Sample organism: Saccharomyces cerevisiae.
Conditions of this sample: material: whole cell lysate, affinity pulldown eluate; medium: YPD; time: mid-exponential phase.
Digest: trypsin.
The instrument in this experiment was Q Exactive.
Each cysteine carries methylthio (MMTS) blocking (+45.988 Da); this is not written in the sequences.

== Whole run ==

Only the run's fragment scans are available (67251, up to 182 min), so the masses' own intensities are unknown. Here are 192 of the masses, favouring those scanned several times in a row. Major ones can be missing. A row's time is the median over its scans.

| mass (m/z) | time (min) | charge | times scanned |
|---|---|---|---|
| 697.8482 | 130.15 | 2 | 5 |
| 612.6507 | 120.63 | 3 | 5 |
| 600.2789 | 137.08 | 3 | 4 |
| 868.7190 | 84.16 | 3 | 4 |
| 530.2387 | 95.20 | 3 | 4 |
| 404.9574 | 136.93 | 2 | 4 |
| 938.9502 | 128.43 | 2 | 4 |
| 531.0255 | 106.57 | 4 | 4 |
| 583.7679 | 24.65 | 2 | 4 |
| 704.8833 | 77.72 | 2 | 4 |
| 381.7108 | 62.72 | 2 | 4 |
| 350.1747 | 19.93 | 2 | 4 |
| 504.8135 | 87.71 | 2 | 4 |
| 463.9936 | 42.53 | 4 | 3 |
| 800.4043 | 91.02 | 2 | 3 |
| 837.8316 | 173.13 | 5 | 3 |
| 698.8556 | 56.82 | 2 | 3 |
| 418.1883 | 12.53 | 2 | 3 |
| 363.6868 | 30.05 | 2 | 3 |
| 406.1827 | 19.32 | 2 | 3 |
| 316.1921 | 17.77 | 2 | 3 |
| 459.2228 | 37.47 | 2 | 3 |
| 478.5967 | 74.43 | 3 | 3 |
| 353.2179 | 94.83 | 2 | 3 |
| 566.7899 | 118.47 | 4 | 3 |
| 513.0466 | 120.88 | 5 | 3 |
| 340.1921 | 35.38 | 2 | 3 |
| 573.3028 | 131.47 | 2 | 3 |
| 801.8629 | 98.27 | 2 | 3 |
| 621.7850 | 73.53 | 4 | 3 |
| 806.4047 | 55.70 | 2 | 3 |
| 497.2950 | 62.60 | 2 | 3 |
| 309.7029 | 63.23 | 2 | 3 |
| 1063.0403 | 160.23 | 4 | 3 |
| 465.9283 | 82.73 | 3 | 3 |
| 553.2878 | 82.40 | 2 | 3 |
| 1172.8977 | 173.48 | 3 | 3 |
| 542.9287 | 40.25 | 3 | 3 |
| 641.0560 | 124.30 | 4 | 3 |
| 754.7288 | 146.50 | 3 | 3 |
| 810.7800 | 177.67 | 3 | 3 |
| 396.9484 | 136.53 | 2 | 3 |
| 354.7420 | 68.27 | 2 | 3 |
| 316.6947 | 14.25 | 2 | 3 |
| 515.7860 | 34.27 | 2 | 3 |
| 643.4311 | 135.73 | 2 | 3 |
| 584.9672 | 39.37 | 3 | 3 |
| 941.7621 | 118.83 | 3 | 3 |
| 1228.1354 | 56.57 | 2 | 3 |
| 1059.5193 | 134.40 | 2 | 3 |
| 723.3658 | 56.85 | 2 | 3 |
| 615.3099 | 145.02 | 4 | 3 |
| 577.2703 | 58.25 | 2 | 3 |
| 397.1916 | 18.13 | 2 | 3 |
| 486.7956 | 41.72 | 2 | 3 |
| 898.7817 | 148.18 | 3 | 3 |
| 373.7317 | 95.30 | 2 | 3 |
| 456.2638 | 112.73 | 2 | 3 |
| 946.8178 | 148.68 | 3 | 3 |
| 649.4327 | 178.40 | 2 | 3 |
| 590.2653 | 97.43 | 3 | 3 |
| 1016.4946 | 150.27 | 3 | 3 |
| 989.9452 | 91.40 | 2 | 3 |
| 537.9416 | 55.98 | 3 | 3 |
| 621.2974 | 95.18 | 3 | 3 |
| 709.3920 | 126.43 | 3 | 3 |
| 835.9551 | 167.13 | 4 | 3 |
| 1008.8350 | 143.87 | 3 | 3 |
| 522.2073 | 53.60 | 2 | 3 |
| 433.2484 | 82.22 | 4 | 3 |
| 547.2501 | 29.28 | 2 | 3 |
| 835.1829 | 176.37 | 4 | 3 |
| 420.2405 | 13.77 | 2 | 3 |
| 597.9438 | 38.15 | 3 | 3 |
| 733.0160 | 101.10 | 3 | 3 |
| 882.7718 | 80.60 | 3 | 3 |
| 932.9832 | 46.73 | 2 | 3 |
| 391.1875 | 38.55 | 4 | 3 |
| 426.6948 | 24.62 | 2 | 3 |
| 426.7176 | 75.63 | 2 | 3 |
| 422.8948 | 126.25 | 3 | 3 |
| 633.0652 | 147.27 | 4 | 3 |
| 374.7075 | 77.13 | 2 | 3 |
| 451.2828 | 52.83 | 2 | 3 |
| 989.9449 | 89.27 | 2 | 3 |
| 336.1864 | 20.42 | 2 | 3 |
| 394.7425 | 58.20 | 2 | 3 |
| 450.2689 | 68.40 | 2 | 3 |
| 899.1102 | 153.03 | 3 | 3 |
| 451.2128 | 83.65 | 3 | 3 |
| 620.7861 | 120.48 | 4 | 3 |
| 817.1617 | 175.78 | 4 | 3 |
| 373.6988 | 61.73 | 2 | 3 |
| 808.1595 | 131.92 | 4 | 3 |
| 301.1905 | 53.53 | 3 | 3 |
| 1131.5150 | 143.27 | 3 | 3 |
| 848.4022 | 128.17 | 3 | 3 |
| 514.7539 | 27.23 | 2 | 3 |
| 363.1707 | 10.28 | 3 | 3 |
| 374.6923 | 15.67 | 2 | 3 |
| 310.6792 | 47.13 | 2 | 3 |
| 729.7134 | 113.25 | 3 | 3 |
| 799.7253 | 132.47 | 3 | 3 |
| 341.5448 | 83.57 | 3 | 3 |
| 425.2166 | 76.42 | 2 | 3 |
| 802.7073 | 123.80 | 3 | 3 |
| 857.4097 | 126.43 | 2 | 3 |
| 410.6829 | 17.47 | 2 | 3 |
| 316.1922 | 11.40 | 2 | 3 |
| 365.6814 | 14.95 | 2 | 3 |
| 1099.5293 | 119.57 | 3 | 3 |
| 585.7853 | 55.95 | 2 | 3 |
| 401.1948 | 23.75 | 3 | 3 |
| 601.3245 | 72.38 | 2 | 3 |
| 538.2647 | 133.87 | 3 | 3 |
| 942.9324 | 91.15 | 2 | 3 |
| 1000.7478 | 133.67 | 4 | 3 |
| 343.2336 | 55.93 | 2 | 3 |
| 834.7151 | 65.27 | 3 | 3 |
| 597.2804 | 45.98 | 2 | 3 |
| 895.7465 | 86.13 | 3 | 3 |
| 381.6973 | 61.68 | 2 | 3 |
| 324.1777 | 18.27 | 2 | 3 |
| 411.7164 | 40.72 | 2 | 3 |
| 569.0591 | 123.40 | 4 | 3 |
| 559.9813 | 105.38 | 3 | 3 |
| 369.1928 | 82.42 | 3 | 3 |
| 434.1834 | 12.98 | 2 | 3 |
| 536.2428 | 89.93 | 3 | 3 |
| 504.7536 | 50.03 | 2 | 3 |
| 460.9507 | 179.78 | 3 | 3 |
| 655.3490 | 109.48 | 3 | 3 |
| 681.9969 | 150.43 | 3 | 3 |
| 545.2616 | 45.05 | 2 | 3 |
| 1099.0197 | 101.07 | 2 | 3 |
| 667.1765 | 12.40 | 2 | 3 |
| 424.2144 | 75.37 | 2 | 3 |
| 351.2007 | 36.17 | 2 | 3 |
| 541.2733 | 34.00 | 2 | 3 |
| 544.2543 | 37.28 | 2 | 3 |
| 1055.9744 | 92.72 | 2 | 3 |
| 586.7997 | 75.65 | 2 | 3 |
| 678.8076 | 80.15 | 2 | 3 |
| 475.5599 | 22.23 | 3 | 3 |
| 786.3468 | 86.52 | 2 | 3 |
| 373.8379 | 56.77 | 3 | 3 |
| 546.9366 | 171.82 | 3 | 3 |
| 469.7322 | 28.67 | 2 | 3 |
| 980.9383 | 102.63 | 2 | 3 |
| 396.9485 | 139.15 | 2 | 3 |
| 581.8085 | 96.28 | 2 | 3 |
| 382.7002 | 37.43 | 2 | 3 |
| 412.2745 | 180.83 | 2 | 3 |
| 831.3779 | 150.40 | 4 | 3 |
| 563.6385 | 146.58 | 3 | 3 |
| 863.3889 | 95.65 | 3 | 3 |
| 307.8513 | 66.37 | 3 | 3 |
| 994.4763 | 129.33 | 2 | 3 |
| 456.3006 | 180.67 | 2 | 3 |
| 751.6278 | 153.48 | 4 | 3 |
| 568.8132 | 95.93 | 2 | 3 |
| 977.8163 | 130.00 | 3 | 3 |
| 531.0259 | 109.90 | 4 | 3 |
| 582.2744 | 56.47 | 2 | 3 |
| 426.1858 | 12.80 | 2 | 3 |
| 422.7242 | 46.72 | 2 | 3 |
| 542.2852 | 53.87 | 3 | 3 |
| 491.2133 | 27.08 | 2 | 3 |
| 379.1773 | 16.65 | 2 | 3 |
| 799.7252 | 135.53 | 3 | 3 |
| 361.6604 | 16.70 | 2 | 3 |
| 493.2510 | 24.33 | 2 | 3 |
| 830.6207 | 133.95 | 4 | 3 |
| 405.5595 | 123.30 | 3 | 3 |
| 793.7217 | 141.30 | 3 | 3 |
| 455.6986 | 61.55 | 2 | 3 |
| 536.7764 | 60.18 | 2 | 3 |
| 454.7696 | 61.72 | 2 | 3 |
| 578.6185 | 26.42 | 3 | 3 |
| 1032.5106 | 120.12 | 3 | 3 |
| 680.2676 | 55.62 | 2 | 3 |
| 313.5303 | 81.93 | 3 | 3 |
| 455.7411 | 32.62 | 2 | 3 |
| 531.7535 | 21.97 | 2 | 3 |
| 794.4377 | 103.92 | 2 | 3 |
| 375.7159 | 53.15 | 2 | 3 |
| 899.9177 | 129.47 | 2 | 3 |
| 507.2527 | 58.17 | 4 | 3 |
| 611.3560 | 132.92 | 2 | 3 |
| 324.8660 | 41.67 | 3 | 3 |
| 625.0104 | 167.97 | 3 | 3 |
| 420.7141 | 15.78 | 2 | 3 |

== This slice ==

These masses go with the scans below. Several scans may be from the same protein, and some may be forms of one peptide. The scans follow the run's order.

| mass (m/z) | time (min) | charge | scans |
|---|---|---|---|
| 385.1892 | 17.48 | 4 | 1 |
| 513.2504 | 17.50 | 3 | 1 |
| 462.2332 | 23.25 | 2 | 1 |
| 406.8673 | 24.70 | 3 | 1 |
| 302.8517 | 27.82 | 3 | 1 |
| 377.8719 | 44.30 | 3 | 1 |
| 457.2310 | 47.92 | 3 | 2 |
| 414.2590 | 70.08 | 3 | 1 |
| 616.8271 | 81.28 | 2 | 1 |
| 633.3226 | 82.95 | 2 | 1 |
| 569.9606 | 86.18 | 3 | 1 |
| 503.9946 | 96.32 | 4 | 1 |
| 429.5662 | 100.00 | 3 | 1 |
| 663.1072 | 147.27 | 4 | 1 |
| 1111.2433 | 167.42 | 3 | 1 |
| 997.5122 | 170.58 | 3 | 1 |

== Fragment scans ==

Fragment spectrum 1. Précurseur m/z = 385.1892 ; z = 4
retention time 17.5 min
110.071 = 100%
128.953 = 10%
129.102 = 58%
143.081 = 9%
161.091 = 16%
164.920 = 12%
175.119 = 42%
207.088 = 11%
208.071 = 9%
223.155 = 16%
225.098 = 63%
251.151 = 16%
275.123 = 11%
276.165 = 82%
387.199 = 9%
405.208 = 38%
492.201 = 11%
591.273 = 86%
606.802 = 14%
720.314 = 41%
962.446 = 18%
Explained peaks:
175.119 → y1 +R
276.165 → y2 +T
405.208 → y3 +E
591.273 → y5 +GE
720.314 → y6 +E
962.446 → y8 +NK
606.802 → y10++ +HL
387.199 → y3-H2O
161.091 → a2
207.088 → int. SH-H2O
223.155 → int. HL-CO
225.098 → int. SH
251.151 → int. HL
275.123 → int. HH
110.071 → immonium H
Proposed peptide: TSHHLNKEGEETR (prob. 0.99)
From: GTPase-activating protein GYP5 (GYP5, Q12344)

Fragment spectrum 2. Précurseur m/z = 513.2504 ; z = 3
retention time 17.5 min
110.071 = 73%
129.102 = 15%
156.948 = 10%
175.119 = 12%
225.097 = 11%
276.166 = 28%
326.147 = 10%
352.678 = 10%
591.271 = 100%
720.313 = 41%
The same neutral mass as scan 1, at another charge and at about the same time. Recurring here: that scan's y1, y2, y5 and y6.
Explained peaks:
175.119 → y1 +R
276.166 → y2 +T
591.271 → y5 +GEE
720.313 → y6 +E
326.147 → b3 +TSH
225.097 → int. SH
110.071 → immonium H
Proposed peptide: TSHHLNKEGEETR (prob. 0.90)
From: GTPase-activating protein GYP5 (GYP5, Q12344)

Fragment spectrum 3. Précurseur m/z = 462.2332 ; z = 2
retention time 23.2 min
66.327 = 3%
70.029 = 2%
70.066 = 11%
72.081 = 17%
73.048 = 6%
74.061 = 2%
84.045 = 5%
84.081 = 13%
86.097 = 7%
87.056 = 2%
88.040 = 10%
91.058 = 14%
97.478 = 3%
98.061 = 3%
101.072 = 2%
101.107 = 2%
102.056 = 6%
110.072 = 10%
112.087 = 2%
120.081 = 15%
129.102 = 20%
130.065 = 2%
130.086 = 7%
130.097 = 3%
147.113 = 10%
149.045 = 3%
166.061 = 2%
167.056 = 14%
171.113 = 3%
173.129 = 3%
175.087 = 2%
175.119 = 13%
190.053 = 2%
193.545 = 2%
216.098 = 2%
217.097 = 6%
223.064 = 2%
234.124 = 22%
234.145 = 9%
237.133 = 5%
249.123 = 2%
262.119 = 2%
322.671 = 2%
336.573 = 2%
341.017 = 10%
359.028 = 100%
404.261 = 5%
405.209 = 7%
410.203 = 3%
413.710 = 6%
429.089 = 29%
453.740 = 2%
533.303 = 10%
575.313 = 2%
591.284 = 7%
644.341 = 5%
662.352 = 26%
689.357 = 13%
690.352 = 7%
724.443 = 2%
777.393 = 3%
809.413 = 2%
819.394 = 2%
Explained peaks:
175.119 → y1 +R
404.261 → y3 +TK
533.303 → y4 +E
662.352 → y5 +E
809.413 → y6 +F
405.209 → y6++
262.119 → b2 +NF
644.341 → y5-H2O
322.671 → y5-H2O++
87.056 → a1
234.124 → a2
74.061 → immonium T
84.045 → immonium E-H2O
84.081 → immonium K-NH3
101.107 → immonium K
102.056 → immonium E
112.087 → immonium R-NH3
120.081 → immonium F
Proposed peptide: NFEETKR (prob. 0.95)
From: GTPase-activating protein GYP5 (GYP5, Q12344)

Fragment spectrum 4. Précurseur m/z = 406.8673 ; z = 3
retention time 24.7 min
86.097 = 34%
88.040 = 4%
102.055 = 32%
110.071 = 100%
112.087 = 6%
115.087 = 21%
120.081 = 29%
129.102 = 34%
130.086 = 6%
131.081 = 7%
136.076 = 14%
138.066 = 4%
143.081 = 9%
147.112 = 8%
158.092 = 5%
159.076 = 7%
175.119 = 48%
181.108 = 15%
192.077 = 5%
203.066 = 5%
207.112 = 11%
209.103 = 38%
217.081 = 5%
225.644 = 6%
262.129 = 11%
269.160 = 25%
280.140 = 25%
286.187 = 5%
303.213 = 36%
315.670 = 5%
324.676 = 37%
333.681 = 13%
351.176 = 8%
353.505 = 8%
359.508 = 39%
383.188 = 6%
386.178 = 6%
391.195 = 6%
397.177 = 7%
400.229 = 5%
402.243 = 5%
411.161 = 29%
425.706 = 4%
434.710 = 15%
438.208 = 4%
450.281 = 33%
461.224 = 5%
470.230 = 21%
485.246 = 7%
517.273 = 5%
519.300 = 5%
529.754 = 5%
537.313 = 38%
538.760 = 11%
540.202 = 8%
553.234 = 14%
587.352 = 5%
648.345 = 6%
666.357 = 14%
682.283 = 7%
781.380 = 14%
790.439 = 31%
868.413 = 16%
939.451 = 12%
Explained peaks:
175.119 → y1 +R
303.213 → y2 +K
450.281 → y3 +F
225.644 → y3++
537.313 → y4 +S
269.160 → y4++
666.357 → y5 +E
333.681 → y5++
781.380 → y6 +D
391.195 → y6++
868.413 → y7 +S
434.710 → y7++
939.451 → y8 +A
470.230 → y8++
538.760 → y9++ +H
359.508 → y9+++
383.188 → y10+++ +A
143.081 → b2 +AA
280.140 → b3 +H
351.176 → b4 +A
438.208 → b5 +S
553.234 → b6 +D
682.283 → b7 +E
158.092 → y1-NH3
286.187 → y2-NH3
519.300 → y4-H2O
648.345 → y5-H2O
324.676 → y5-H2O++
425.706 → y7-H2O++
461.224 → y8-H2O++
529.754 → y9-H2O++
262.129 → b3-H2O
115.087 → a2
131.081 → int. AS-CO
159.076 → int. AS
181.108 → int. AH-CO
203.066 → int. SD
209.103 → int. AH
217.081 → int. ES
411.161 → int. HASD
88.040 → immonium D
102.055 → immonium E
110.071 → immonium H
112.087 → immonium R-NH3
120.081 → immonium F
Proposed peptide: AAHASDESFKR (prob. 0.99)
From: Tricalbin-1 (TCB1, Q12466)

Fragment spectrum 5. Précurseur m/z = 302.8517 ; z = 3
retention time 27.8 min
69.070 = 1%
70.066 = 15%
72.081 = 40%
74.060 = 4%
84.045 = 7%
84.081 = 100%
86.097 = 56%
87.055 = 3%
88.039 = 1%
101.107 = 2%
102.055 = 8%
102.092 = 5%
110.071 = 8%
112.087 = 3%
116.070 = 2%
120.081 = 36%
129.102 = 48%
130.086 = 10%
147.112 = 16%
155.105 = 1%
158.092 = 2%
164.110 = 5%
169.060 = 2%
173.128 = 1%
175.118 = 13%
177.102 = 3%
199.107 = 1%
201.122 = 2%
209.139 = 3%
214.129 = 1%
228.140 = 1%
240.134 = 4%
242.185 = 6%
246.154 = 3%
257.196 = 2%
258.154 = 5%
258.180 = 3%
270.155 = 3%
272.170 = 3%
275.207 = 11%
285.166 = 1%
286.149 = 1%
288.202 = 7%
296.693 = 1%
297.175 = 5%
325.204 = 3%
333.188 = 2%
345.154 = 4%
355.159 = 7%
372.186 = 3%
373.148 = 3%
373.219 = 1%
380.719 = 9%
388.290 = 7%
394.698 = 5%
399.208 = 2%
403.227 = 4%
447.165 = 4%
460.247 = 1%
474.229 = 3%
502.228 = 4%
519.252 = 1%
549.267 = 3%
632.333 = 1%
Explained peaks:
147.112 → y1 +K
74.060 → y1++
275.207 → y2 +K
388.290 → y3 +L
296.693 → y5++ +GF
325.204 → y6++ +G
372.186 → b4
519.252 → b5 +F
632.333 → b6 +L
380.719 → b7++ +K
129.102 → y1-H2O
130.086 → y1-NH3
257.196 → y2-H2O
258.180 → y2-NH3
240.134 → b2-H2O
355.159 → b4-NH3
502.228 → b5-NH3
101.107 → a1
297.175 → prec-NH3+++
84.045 → immonium E-H2O
84.081 → immonium K-NH3
86.097 → immonium L/I
102.055 → immonium E
120.081 → immonium F
Proposed peptide: KEGGFLKK (prob. 0.99)
From: Protein ZEO1 (ZEO1, Q08245)

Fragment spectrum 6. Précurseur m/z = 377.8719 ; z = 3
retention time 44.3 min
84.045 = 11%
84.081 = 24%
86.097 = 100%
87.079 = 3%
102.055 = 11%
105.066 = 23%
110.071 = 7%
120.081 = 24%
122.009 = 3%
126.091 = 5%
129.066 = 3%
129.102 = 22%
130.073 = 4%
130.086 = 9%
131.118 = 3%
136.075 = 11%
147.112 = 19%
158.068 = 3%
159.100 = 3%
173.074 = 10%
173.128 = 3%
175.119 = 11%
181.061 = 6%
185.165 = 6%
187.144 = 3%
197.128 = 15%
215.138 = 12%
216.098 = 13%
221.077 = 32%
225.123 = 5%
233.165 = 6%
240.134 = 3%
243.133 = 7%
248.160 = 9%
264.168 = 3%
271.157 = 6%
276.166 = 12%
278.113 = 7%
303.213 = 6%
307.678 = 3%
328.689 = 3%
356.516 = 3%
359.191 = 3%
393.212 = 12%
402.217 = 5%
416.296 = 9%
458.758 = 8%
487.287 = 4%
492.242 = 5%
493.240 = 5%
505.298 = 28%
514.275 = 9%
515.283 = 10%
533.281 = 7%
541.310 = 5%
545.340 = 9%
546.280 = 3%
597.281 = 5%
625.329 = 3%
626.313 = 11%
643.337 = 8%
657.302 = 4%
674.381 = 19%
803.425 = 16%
Explained peaks:
147.112 → y1 +K
303.213 → y2 +R
416.296 → y3 +I
545.340 → y4 +E
674.381 → y5 +E
803.425 → y6 +E
402.217 → y6++
458.758 → y7++ +I
216.098 → b2 +SQ
129.102 → y1-H2O
130.086 → y1-NH3
264.168 → y4-H2O++
328.689 → y5-H2O++
393.212 → y6-H2O++
514.275 → y8-NH3++
84.045 → immonium E-H2O
84.081 → immonium K-NH3
86.097 → immonium L/I
102.055 → immonium E
Proposed peptide: SQIEEEIRK (prob. 0.99)
From: GTPase-activating protein GYP5 (GYP5, Q12344)

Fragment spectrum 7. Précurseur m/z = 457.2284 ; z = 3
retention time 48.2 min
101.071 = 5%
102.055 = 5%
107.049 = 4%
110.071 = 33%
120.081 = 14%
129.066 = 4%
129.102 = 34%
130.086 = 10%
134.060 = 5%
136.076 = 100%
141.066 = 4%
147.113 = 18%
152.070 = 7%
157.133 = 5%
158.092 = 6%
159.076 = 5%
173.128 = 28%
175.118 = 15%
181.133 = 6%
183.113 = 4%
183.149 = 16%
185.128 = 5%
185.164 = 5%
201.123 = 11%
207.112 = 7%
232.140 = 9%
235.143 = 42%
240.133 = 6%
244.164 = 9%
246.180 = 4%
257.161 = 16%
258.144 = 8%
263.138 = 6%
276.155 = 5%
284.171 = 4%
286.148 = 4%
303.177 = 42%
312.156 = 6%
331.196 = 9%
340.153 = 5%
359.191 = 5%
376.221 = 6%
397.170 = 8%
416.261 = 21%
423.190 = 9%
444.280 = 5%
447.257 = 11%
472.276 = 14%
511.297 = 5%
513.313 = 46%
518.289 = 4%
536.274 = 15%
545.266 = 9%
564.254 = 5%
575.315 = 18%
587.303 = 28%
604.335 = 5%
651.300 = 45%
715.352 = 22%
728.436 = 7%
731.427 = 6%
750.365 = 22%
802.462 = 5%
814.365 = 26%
Explained peaks: none
Proposed peptide: no peptide assigned

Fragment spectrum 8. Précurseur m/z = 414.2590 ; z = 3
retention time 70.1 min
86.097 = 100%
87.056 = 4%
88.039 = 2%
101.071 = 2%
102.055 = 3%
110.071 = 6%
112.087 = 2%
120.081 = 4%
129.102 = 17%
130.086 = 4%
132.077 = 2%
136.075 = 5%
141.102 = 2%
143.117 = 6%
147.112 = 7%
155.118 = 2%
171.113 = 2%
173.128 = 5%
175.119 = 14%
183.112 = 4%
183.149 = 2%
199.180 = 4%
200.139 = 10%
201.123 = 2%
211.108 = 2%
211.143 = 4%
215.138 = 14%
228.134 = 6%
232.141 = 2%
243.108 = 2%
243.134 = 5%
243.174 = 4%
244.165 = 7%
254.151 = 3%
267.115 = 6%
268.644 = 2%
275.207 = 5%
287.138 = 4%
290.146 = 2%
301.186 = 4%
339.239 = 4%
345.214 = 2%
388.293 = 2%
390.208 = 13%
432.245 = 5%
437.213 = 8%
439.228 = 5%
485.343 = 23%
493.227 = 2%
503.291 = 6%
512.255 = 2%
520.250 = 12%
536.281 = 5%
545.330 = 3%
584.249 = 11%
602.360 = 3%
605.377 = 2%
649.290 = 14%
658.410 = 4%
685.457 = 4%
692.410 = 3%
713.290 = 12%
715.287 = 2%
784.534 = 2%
Explained peaks:
147.112 → y1 +K
275.207 → y2 +K
388.293 → y3 +L
485.343 → y4 +P
243.174 → y4++
685.457 → y6 +SI
784.534 → y7 +V
228.134 → b2 +LN
129.102 → y1-H2O
130.086 → y1-NH3
211.108 → b2-NH3
439.228 → b4-H2O
200.139 → a2
173.128 → int. TV-CO
183.112 → int. TV-H2O
183.149 → int. IP-CO
201.123 → int. TV
211.143 → int. IP
243.108 → int. NQ
339.239 → int. PLK
86.097 → immonium L/I
87.056 → immonium N
101.071 → immonium Q
Proposed peptide: LNQTVSIPLKK (prob. 0.99)
From: Fe-S cluster assembly protein DRE2 (DRE2, P36152)

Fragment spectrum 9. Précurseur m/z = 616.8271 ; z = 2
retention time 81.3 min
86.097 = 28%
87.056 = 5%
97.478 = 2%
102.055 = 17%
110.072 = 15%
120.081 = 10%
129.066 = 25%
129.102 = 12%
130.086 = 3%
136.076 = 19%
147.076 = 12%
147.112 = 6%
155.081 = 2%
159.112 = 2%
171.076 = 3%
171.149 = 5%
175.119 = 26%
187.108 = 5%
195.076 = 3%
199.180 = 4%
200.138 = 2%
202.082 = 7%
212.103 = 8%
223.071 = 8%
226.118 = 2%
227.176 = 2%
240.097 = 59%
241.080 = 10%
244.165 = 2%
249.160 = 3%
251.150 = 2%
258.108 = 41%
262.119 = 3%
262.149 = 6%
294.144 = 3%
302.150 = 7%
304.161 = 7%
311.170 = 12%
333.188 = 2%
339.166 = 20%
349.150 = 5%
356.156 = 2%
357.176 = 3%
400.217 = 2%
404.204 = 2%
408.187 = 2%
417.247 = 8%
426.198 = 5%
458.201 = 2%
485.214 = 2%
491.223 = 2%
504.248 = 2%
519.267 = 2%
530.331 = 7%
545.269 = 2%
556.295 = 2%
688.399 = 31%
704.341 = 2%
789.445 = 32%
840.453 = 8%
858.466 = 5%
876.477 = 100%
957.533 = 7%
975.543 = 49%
Explained peaks:
175.119 → y1 +R
304.161 → y2 +E
417.247 → y3 +L
530.331 → y4 +L
688.399 → y6 +AS
789.445 → y7 +T
876.477 → y8 +S
975.543 → y9 +V
258.108 → b2 +EQ
357.176 → b3 +V
400.217 → y3-NH3
858.466 → y8-H2O
957.533 → y9-H2O
240.097 → b2-H2O
241.080 → b2-NH3
339.166 → b3-H2O
426.198 → b4-H2O
102.055 → a1
159.112 → int. VS-CO
187.108 → int. VS
199.180 → int. LL-CO
227.176 → int. LL
86.097 → immonium L/I
Proposed peptide: EQVSTASLLER (prob. 0.99)
From: GTPase-activating protein GYP5 (GYP5, Q12344)

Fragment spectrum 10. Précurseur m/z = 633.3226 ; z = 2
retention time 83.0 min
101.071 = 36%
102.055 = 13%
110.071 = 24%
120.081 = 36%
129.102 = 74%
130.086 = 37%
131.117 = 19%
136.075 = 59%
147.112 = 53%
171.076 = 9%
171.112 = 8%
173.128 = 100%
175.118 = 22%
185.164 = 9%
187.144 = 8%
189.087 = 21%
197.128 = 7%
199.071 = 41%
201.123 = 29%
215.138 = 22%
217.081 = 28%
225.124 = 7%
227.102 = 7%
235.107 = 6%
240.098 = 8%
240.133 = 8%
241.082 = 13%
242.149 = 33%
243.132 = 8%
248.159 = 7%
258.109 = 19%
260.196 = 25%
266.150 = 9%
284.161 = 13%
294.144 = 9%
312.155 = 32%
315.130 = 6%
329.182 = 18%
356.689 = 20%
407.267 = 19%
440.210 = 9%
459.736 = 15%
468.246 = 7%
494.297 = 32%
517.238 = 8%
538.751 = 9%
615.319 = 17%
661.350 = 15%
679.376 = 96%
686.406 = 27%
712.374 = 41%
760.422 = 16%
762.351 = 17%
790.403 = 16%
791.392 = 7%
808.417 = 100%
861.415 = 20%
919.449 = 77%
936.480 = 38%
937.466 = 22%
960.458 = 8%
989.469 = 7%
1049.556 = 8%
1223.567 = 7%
Explained peaks:
147.112 → y1 +K
260.196 → y2 +L
407.267 → y3 +F
494.297 → y4 +S
679.376 → y6 +GQ
808.417 → y7 +E
936.480 → y8 +Q
1049.556 → y9 +L
217.081 → b2 +ES
129.102 → y1-H2O
130.086 → y1-NH3
790.403 → y7-H2O
791.392 → y7-NH3
919.449 → y8-NH3
459.736 → y8-H2O++
199.071 → b2-H2O
312.155 → b3-H2O
440.210 → b4-H2O
102.055 → a1
189.087 → a2
173.128 → int. SL-CO
201.123 → int. SL
235.107 → int. SF
240.098 → int. QE-H2O
242.149 → int. LQ
258.109 → int. QE
315.130 → int. QEG
329.182 → int. SLQ
101.071 → immonium Q
120.081 → immonium F
Proposed peptide: ESLQEGQSFLK (prob. 0.99)
From: GTPase-activating protein GYP5 (GYP5, Q12344)

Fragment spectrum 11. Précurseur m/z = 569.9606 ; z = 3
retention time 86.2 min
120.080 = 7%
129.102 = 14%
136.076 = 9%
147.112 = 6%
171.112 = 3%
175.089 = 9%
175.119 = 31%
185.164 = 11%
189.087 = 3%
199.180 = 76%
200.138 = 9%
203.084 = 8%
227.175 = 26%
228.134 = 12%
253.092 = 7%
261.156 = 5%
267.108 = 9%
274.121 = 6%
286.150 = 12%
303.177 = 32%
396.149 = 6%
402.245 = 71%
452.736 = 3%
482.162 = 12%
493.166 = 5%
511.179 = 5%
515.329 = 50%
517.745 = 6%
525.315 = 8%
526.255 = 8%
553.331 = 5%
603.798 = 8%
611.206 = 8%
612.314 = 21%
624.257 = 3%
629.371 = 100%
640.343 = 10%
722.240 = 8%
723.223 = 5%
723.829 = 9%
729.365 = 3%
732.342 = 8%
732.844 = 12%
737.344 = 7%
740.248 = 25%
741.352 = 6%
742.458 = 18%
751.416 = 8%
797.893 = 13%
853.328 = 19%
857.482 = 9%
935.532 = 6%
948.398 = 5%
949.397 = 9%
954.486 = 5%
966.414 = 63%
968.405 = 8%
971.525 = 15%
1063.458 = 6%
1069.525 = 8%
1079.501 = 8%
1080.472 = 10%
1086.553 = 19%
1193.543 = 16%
Explained peaks:
175.119 → y1 +R
303.177 → y2 +Q
402.245 → y3 +V
515.329 → y4 +L
629.371 → y5 +N
742.458 → y6 +L
857.482 → y7 +D
971.525 → y8 +N
1086.553 → y9 +D
612.314 → y10++ +H
741.352 → y12++ +EE
797.893 → y13++ +L
227.175 → b2 +LL
737.344 → b6
966.414 → b8 +ND
1079.501 → b9 +L
1193.543 → b10 +N
286.150 → y2-NH3
1069.525 → y9-NH3
603.798 → y10-NH3++
732.342 → y12-H2O++
732.844 → y12-NH3++
948.398 → b8-H2O
949.397 → b8-NH3
199.180 → a2
200.138 → int. LN-CO
228.134 → int. LN
253.092 → int. HD
267.108 → int. EH
396.149 → int. EEH
482.162 → int. HDND
511.179 → int. EEHD
Proposed peptide: LLEEHDNDLNLVQR (prob. 0.99)
From: Quinidine resistance protein 2 (QDR2, P40474)

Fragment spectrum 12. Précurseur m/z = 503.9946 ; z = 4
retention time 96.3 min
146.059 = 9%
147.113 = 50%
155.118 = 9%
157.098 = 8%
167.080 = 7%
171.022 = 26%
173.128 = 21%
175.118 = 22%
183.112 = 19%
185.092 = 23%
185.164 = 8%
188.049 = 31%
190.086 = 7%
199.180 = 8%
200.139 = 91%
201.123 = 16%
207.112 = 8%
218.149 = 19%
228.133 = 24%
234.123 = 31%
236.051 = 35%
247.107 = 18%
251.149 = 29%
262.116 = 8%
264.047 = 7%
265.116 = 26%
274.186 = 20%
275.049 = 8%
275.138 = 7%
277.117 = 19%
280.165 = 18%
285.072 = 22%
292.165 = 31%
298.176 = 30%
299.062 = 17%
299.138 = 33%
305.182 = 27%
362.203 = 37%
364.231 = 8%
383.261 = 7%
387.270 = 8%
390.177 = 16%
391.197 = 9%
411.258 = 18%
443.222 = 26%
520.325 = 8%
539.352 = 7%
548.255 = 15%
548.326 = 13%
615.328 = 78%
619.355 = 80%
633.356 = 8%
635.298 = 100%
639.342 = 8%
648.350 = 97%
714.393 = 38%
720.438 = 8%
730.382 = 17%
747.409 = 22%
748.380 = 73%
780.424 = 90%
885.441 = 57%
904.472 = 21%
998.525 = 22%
Explained peaks:
147.113 → y1 +K
218.149 → y2 +A
305.182 → y3 +S
362.203 → y4 +G
635.298 → y7 +SGE
748.380 → y8 +L
885.441 → y9 +H
443.222 → y9++
998.525 → y10 +L
648.350 → y13++ +PSI
264.047 → b2 +NC
200.139 → y2-H2O
201.123 → y2-NH3
639.342 → y13-H2O++
236.051 → a2
280.165 → int. PSI-H2O
298.176 → int. PSI
364.231 → int. ILH
411.258 → int. PSIL
Proposed peptide: NCYYKPSILHLSGEGSAK (prob. 0.99)
From: Tricalbin-1 (TCB1, Q12466)

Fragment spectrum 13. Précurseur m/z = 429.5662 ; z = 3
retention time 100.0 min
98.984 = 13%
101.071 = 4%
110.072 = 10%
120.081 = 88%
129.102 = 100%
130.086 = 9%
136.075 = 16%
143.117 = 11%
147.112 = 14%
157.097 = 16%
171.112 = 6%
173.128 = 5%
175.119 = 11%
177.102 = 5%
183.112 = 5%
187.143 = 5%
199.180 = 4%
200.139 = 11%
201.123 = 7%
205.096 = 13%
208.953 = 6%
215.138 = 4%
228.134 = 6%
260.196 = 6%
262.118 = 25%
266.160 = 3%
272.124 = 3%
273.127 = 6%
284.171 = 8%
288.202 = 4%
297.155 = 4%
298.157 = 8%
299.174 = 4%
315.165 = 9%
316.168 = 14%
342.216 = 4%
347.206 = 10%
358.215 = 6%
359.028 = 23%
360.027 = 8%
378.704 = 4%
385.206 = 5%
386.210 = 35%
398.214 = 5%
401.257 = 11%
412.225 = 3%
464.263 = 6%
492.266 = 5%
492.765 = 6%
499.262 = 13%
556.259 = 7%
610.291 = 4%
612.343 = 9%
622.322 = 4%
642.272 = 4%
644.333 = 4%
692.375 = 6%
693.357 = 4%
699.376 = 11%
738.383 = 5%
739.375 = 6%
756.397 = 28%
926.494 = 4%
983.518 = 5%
Explained peaks:
147.112 → y1 +K
284.171 → y2 +H
398.214 → y3 +N
499.262 → y4 +T
612.343 → y5 +L
699.376 → y6 +S
756.397 → y7 +G
378.704 → y7++
926.494 → y9 +GL
983.518 → y10 +G
492.266 → y10++
157.097 → b2 +GV
130.086 → y1-NH3
266.160 → y2-H2O
738.383 → y7-H2O
739.375 → y7-NH3
129.102 → a2
143.117 → int. GL-CO
171.112 → int. GL
173.128 → int. SL-CO
177.102 → int. FG-CO
183.112 → int. SL-H2O
187.143 → int. LT-CO
201.123 → int. SL
205.096 → int. FG
215.138 → int. LT
228.134 → int. GGL
262.118 → int. FGG
315.165 → int. GLGS
110.072 → immonium H
120.081 → immonium F
492.765 → y10++ isotope
Proposed peptide: GVFGGLGSLTNHK (prob. 0.99)
From: Tricalbin-1 (TCB1, Q12466)

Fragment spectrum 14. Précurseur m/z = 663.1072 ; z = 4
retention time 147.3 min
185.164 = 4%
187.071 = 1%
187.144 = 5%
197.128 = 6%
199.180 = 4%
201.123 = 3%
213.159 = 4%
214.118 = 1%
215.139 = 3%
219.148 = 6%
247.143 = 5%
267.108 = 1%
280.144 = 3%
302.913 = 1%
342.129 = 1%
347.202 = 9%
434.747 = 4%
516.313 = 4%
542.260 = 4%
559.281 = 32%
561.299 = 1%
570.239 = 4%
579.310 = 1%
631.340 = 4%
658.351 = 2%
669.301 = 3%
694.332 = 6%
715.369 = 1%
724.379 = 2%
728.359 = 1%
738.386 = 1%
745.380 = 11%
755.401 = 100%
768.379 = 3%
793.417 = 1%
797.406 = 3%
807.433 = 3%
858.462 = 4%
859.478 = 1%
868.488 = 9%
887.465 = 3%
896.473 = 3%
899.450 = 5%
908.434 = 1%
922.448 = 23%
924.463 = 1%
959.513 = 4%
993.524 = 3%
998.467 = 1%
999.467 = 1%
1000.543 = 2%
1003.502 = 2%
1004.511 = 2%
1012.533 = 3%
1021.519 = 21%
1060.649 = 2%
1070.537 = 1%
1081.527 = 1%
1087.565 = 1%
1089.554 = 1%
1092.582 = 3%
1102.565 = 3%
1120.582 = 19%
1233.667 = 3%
Explained peaks:
516.313 → y4
631.340 → y5 +D
745.380 → y6 +N
858.462 → y7 +L
959.513 → y8 +T
1087.565 → y9 +Q
247.143 → b2 +FV
1089.554 → b10
724.379 → b14++
728.359 → y6-NH3
1070.537 → y9-NH3
1021.519 → y19-NH3++
715.369 → b14-H2O++
219.148 → a2
658.351 → prec-NH3++++
Proposed peptide: FVVKDGKGEEIGSTIQTLNDLIDR via the M+2 peak (prob. 0.90)
From: Tricalbin-1 (TCB1, Q12466)

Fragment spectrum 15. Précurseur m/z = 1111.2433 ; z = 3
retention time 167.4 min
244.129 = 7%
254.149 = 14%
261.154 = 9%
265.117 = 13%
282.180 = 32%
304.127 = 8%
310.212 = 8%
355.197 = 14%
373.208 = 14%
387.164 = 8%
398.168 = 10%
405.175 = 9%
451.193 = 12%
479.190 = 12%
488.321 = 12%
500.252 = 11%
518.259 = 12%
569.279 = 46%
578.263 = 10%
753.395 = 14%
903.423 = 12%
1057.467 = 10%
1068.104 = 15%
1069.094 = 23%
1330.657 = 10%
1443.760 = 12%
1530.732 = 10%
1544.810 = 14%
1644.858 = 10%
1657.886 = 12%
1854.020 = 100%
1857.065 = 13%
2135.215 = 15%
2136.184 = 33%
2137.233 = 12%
Explained peaks:
261.154 → y2 +NK
488.321 → y4 +KV
1443.760 → y12
1544.810 → y13 +T
1657.886 → y14 +L
1854.020 → y16 +PV
2135.215 → y19 +PAL
1068.104 → y19++
373.208 → b4
244.129 → y2-NH3
254.149 → b3-H2O
355.197 → b4-H2O
518.259 → b5-H2O
265.117 → int. TY
282.180 → int. PAL
310.212 → int. LPV
398.168 → int. SFY
Proposed peptide: GTITYYTSFYPALPVLTLEEIQDLDKVNK (prob. 0.90)
From: Tricalbin-1 (TCB1, Q12466)

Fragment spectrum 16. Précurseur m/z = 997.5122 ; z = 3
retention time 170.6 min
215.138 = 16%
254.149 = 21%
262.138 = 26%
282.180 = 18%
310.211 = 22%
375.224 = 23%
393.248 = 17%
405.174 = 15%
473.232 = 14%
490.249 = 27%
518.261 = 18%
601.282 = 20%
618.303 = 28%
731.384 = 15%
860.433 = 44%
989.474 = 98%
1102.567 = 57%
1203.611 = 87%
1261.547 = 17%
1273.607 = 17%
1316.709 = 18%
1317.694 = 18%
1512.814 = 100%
Compared with scan 15, this peptide measures about 341.19 Da lighter. Moved by the same mass: scan 15's y12 to 1102.567 (y9 here), y13 to 1203.611 (y10 here), y14 to 1316.709 (y11 here), y16 to 1512.814 (y13 here).
Explained peaks:
262.138 → y2 +DK
375.224 → y3 +L
490.249 → y4 +D
618.303 → y5 +Q
731.384 → y6 +I
860.433 → y7 +E
989.474 → y8 +E
1102.567 → y9 +L
1203.611 → y10 +T
1316.709 → y11 +L
1512.814 → y13 +PV
473.232 → y4-NH3
601.282 → y5-NH3
254.149 → b3-H2O
518.261 → b5-H2O
215.138 → int. TI
282.180 → int. PAL
310.211 → int. LPV
Proposed peptide: GTITYYTSFYPALPVLTLEEIQDLDK (prob. 0.90)
From: Tricalbin-1 (TCB1, Q12466)

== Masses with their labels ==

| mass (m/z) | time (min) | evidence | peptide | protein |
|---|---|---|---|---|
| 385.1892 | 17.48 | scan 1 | TSHHLNKEGEETR | GYP5 |
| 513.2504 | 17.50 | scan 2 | TSHHLNKEGEETR | GYP5 |
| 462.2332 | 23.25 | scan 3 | NFEETKR | GYP5 |
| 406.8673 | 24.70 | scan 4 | AAHASDESFKR | TCB1 |
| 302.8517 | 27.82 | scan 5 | KEGGFLKK | ZEO1 |
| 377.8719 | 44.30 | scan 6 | SQIEEEIRK | GYP5 |
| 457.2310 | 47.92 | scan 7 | unknown | - |
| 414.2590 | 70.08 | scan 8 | LNQTVSIPLKK | DRE2 |
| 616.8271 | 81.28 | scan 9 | EQVSTASLLER | GYP5 |
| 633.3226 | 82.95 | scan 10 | ESLQEGQSFLK | GYP5 |
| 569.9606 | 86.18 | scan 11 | LLEEHDNDLNLVQR | QDR2 |
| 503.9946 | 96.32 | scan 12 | NCYYKPSILHLSGEGSAK | TCB1 |
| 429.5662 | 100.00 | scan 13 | GVFGGLGSLTNHK | TCB1 |
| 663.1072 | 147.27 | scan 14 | FVVKDGKGEEIGSTIQTLNDLIDR via the M+2 peak | TCB1 |
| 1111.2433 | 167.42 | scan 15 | GTITYYTSFYPALPVLTLEEIQDLDKVNK | TCB1 |
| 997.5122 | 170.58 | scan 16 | GTITYYTSFYPALPVLTLEEIQDLDK | TCB1 |

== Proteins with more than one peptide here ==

- Scans 1, 2, 3, 6, 9 and 10: 5 peptides of GTPase-activating protein GYP5 (GYP5, Q12344). These scans cover residues 331-337, 369-392, 802-810 and 866-876 of its 894 residues.
- Scans 4, 12, 13, 14, 15 and 16: 6 peptides of Tricalbin-1 (TCB1, Q12466). These scans cover residues 48-58, 593-616, 778-806, 950-967 and 1162-1174 of its 1186 residues.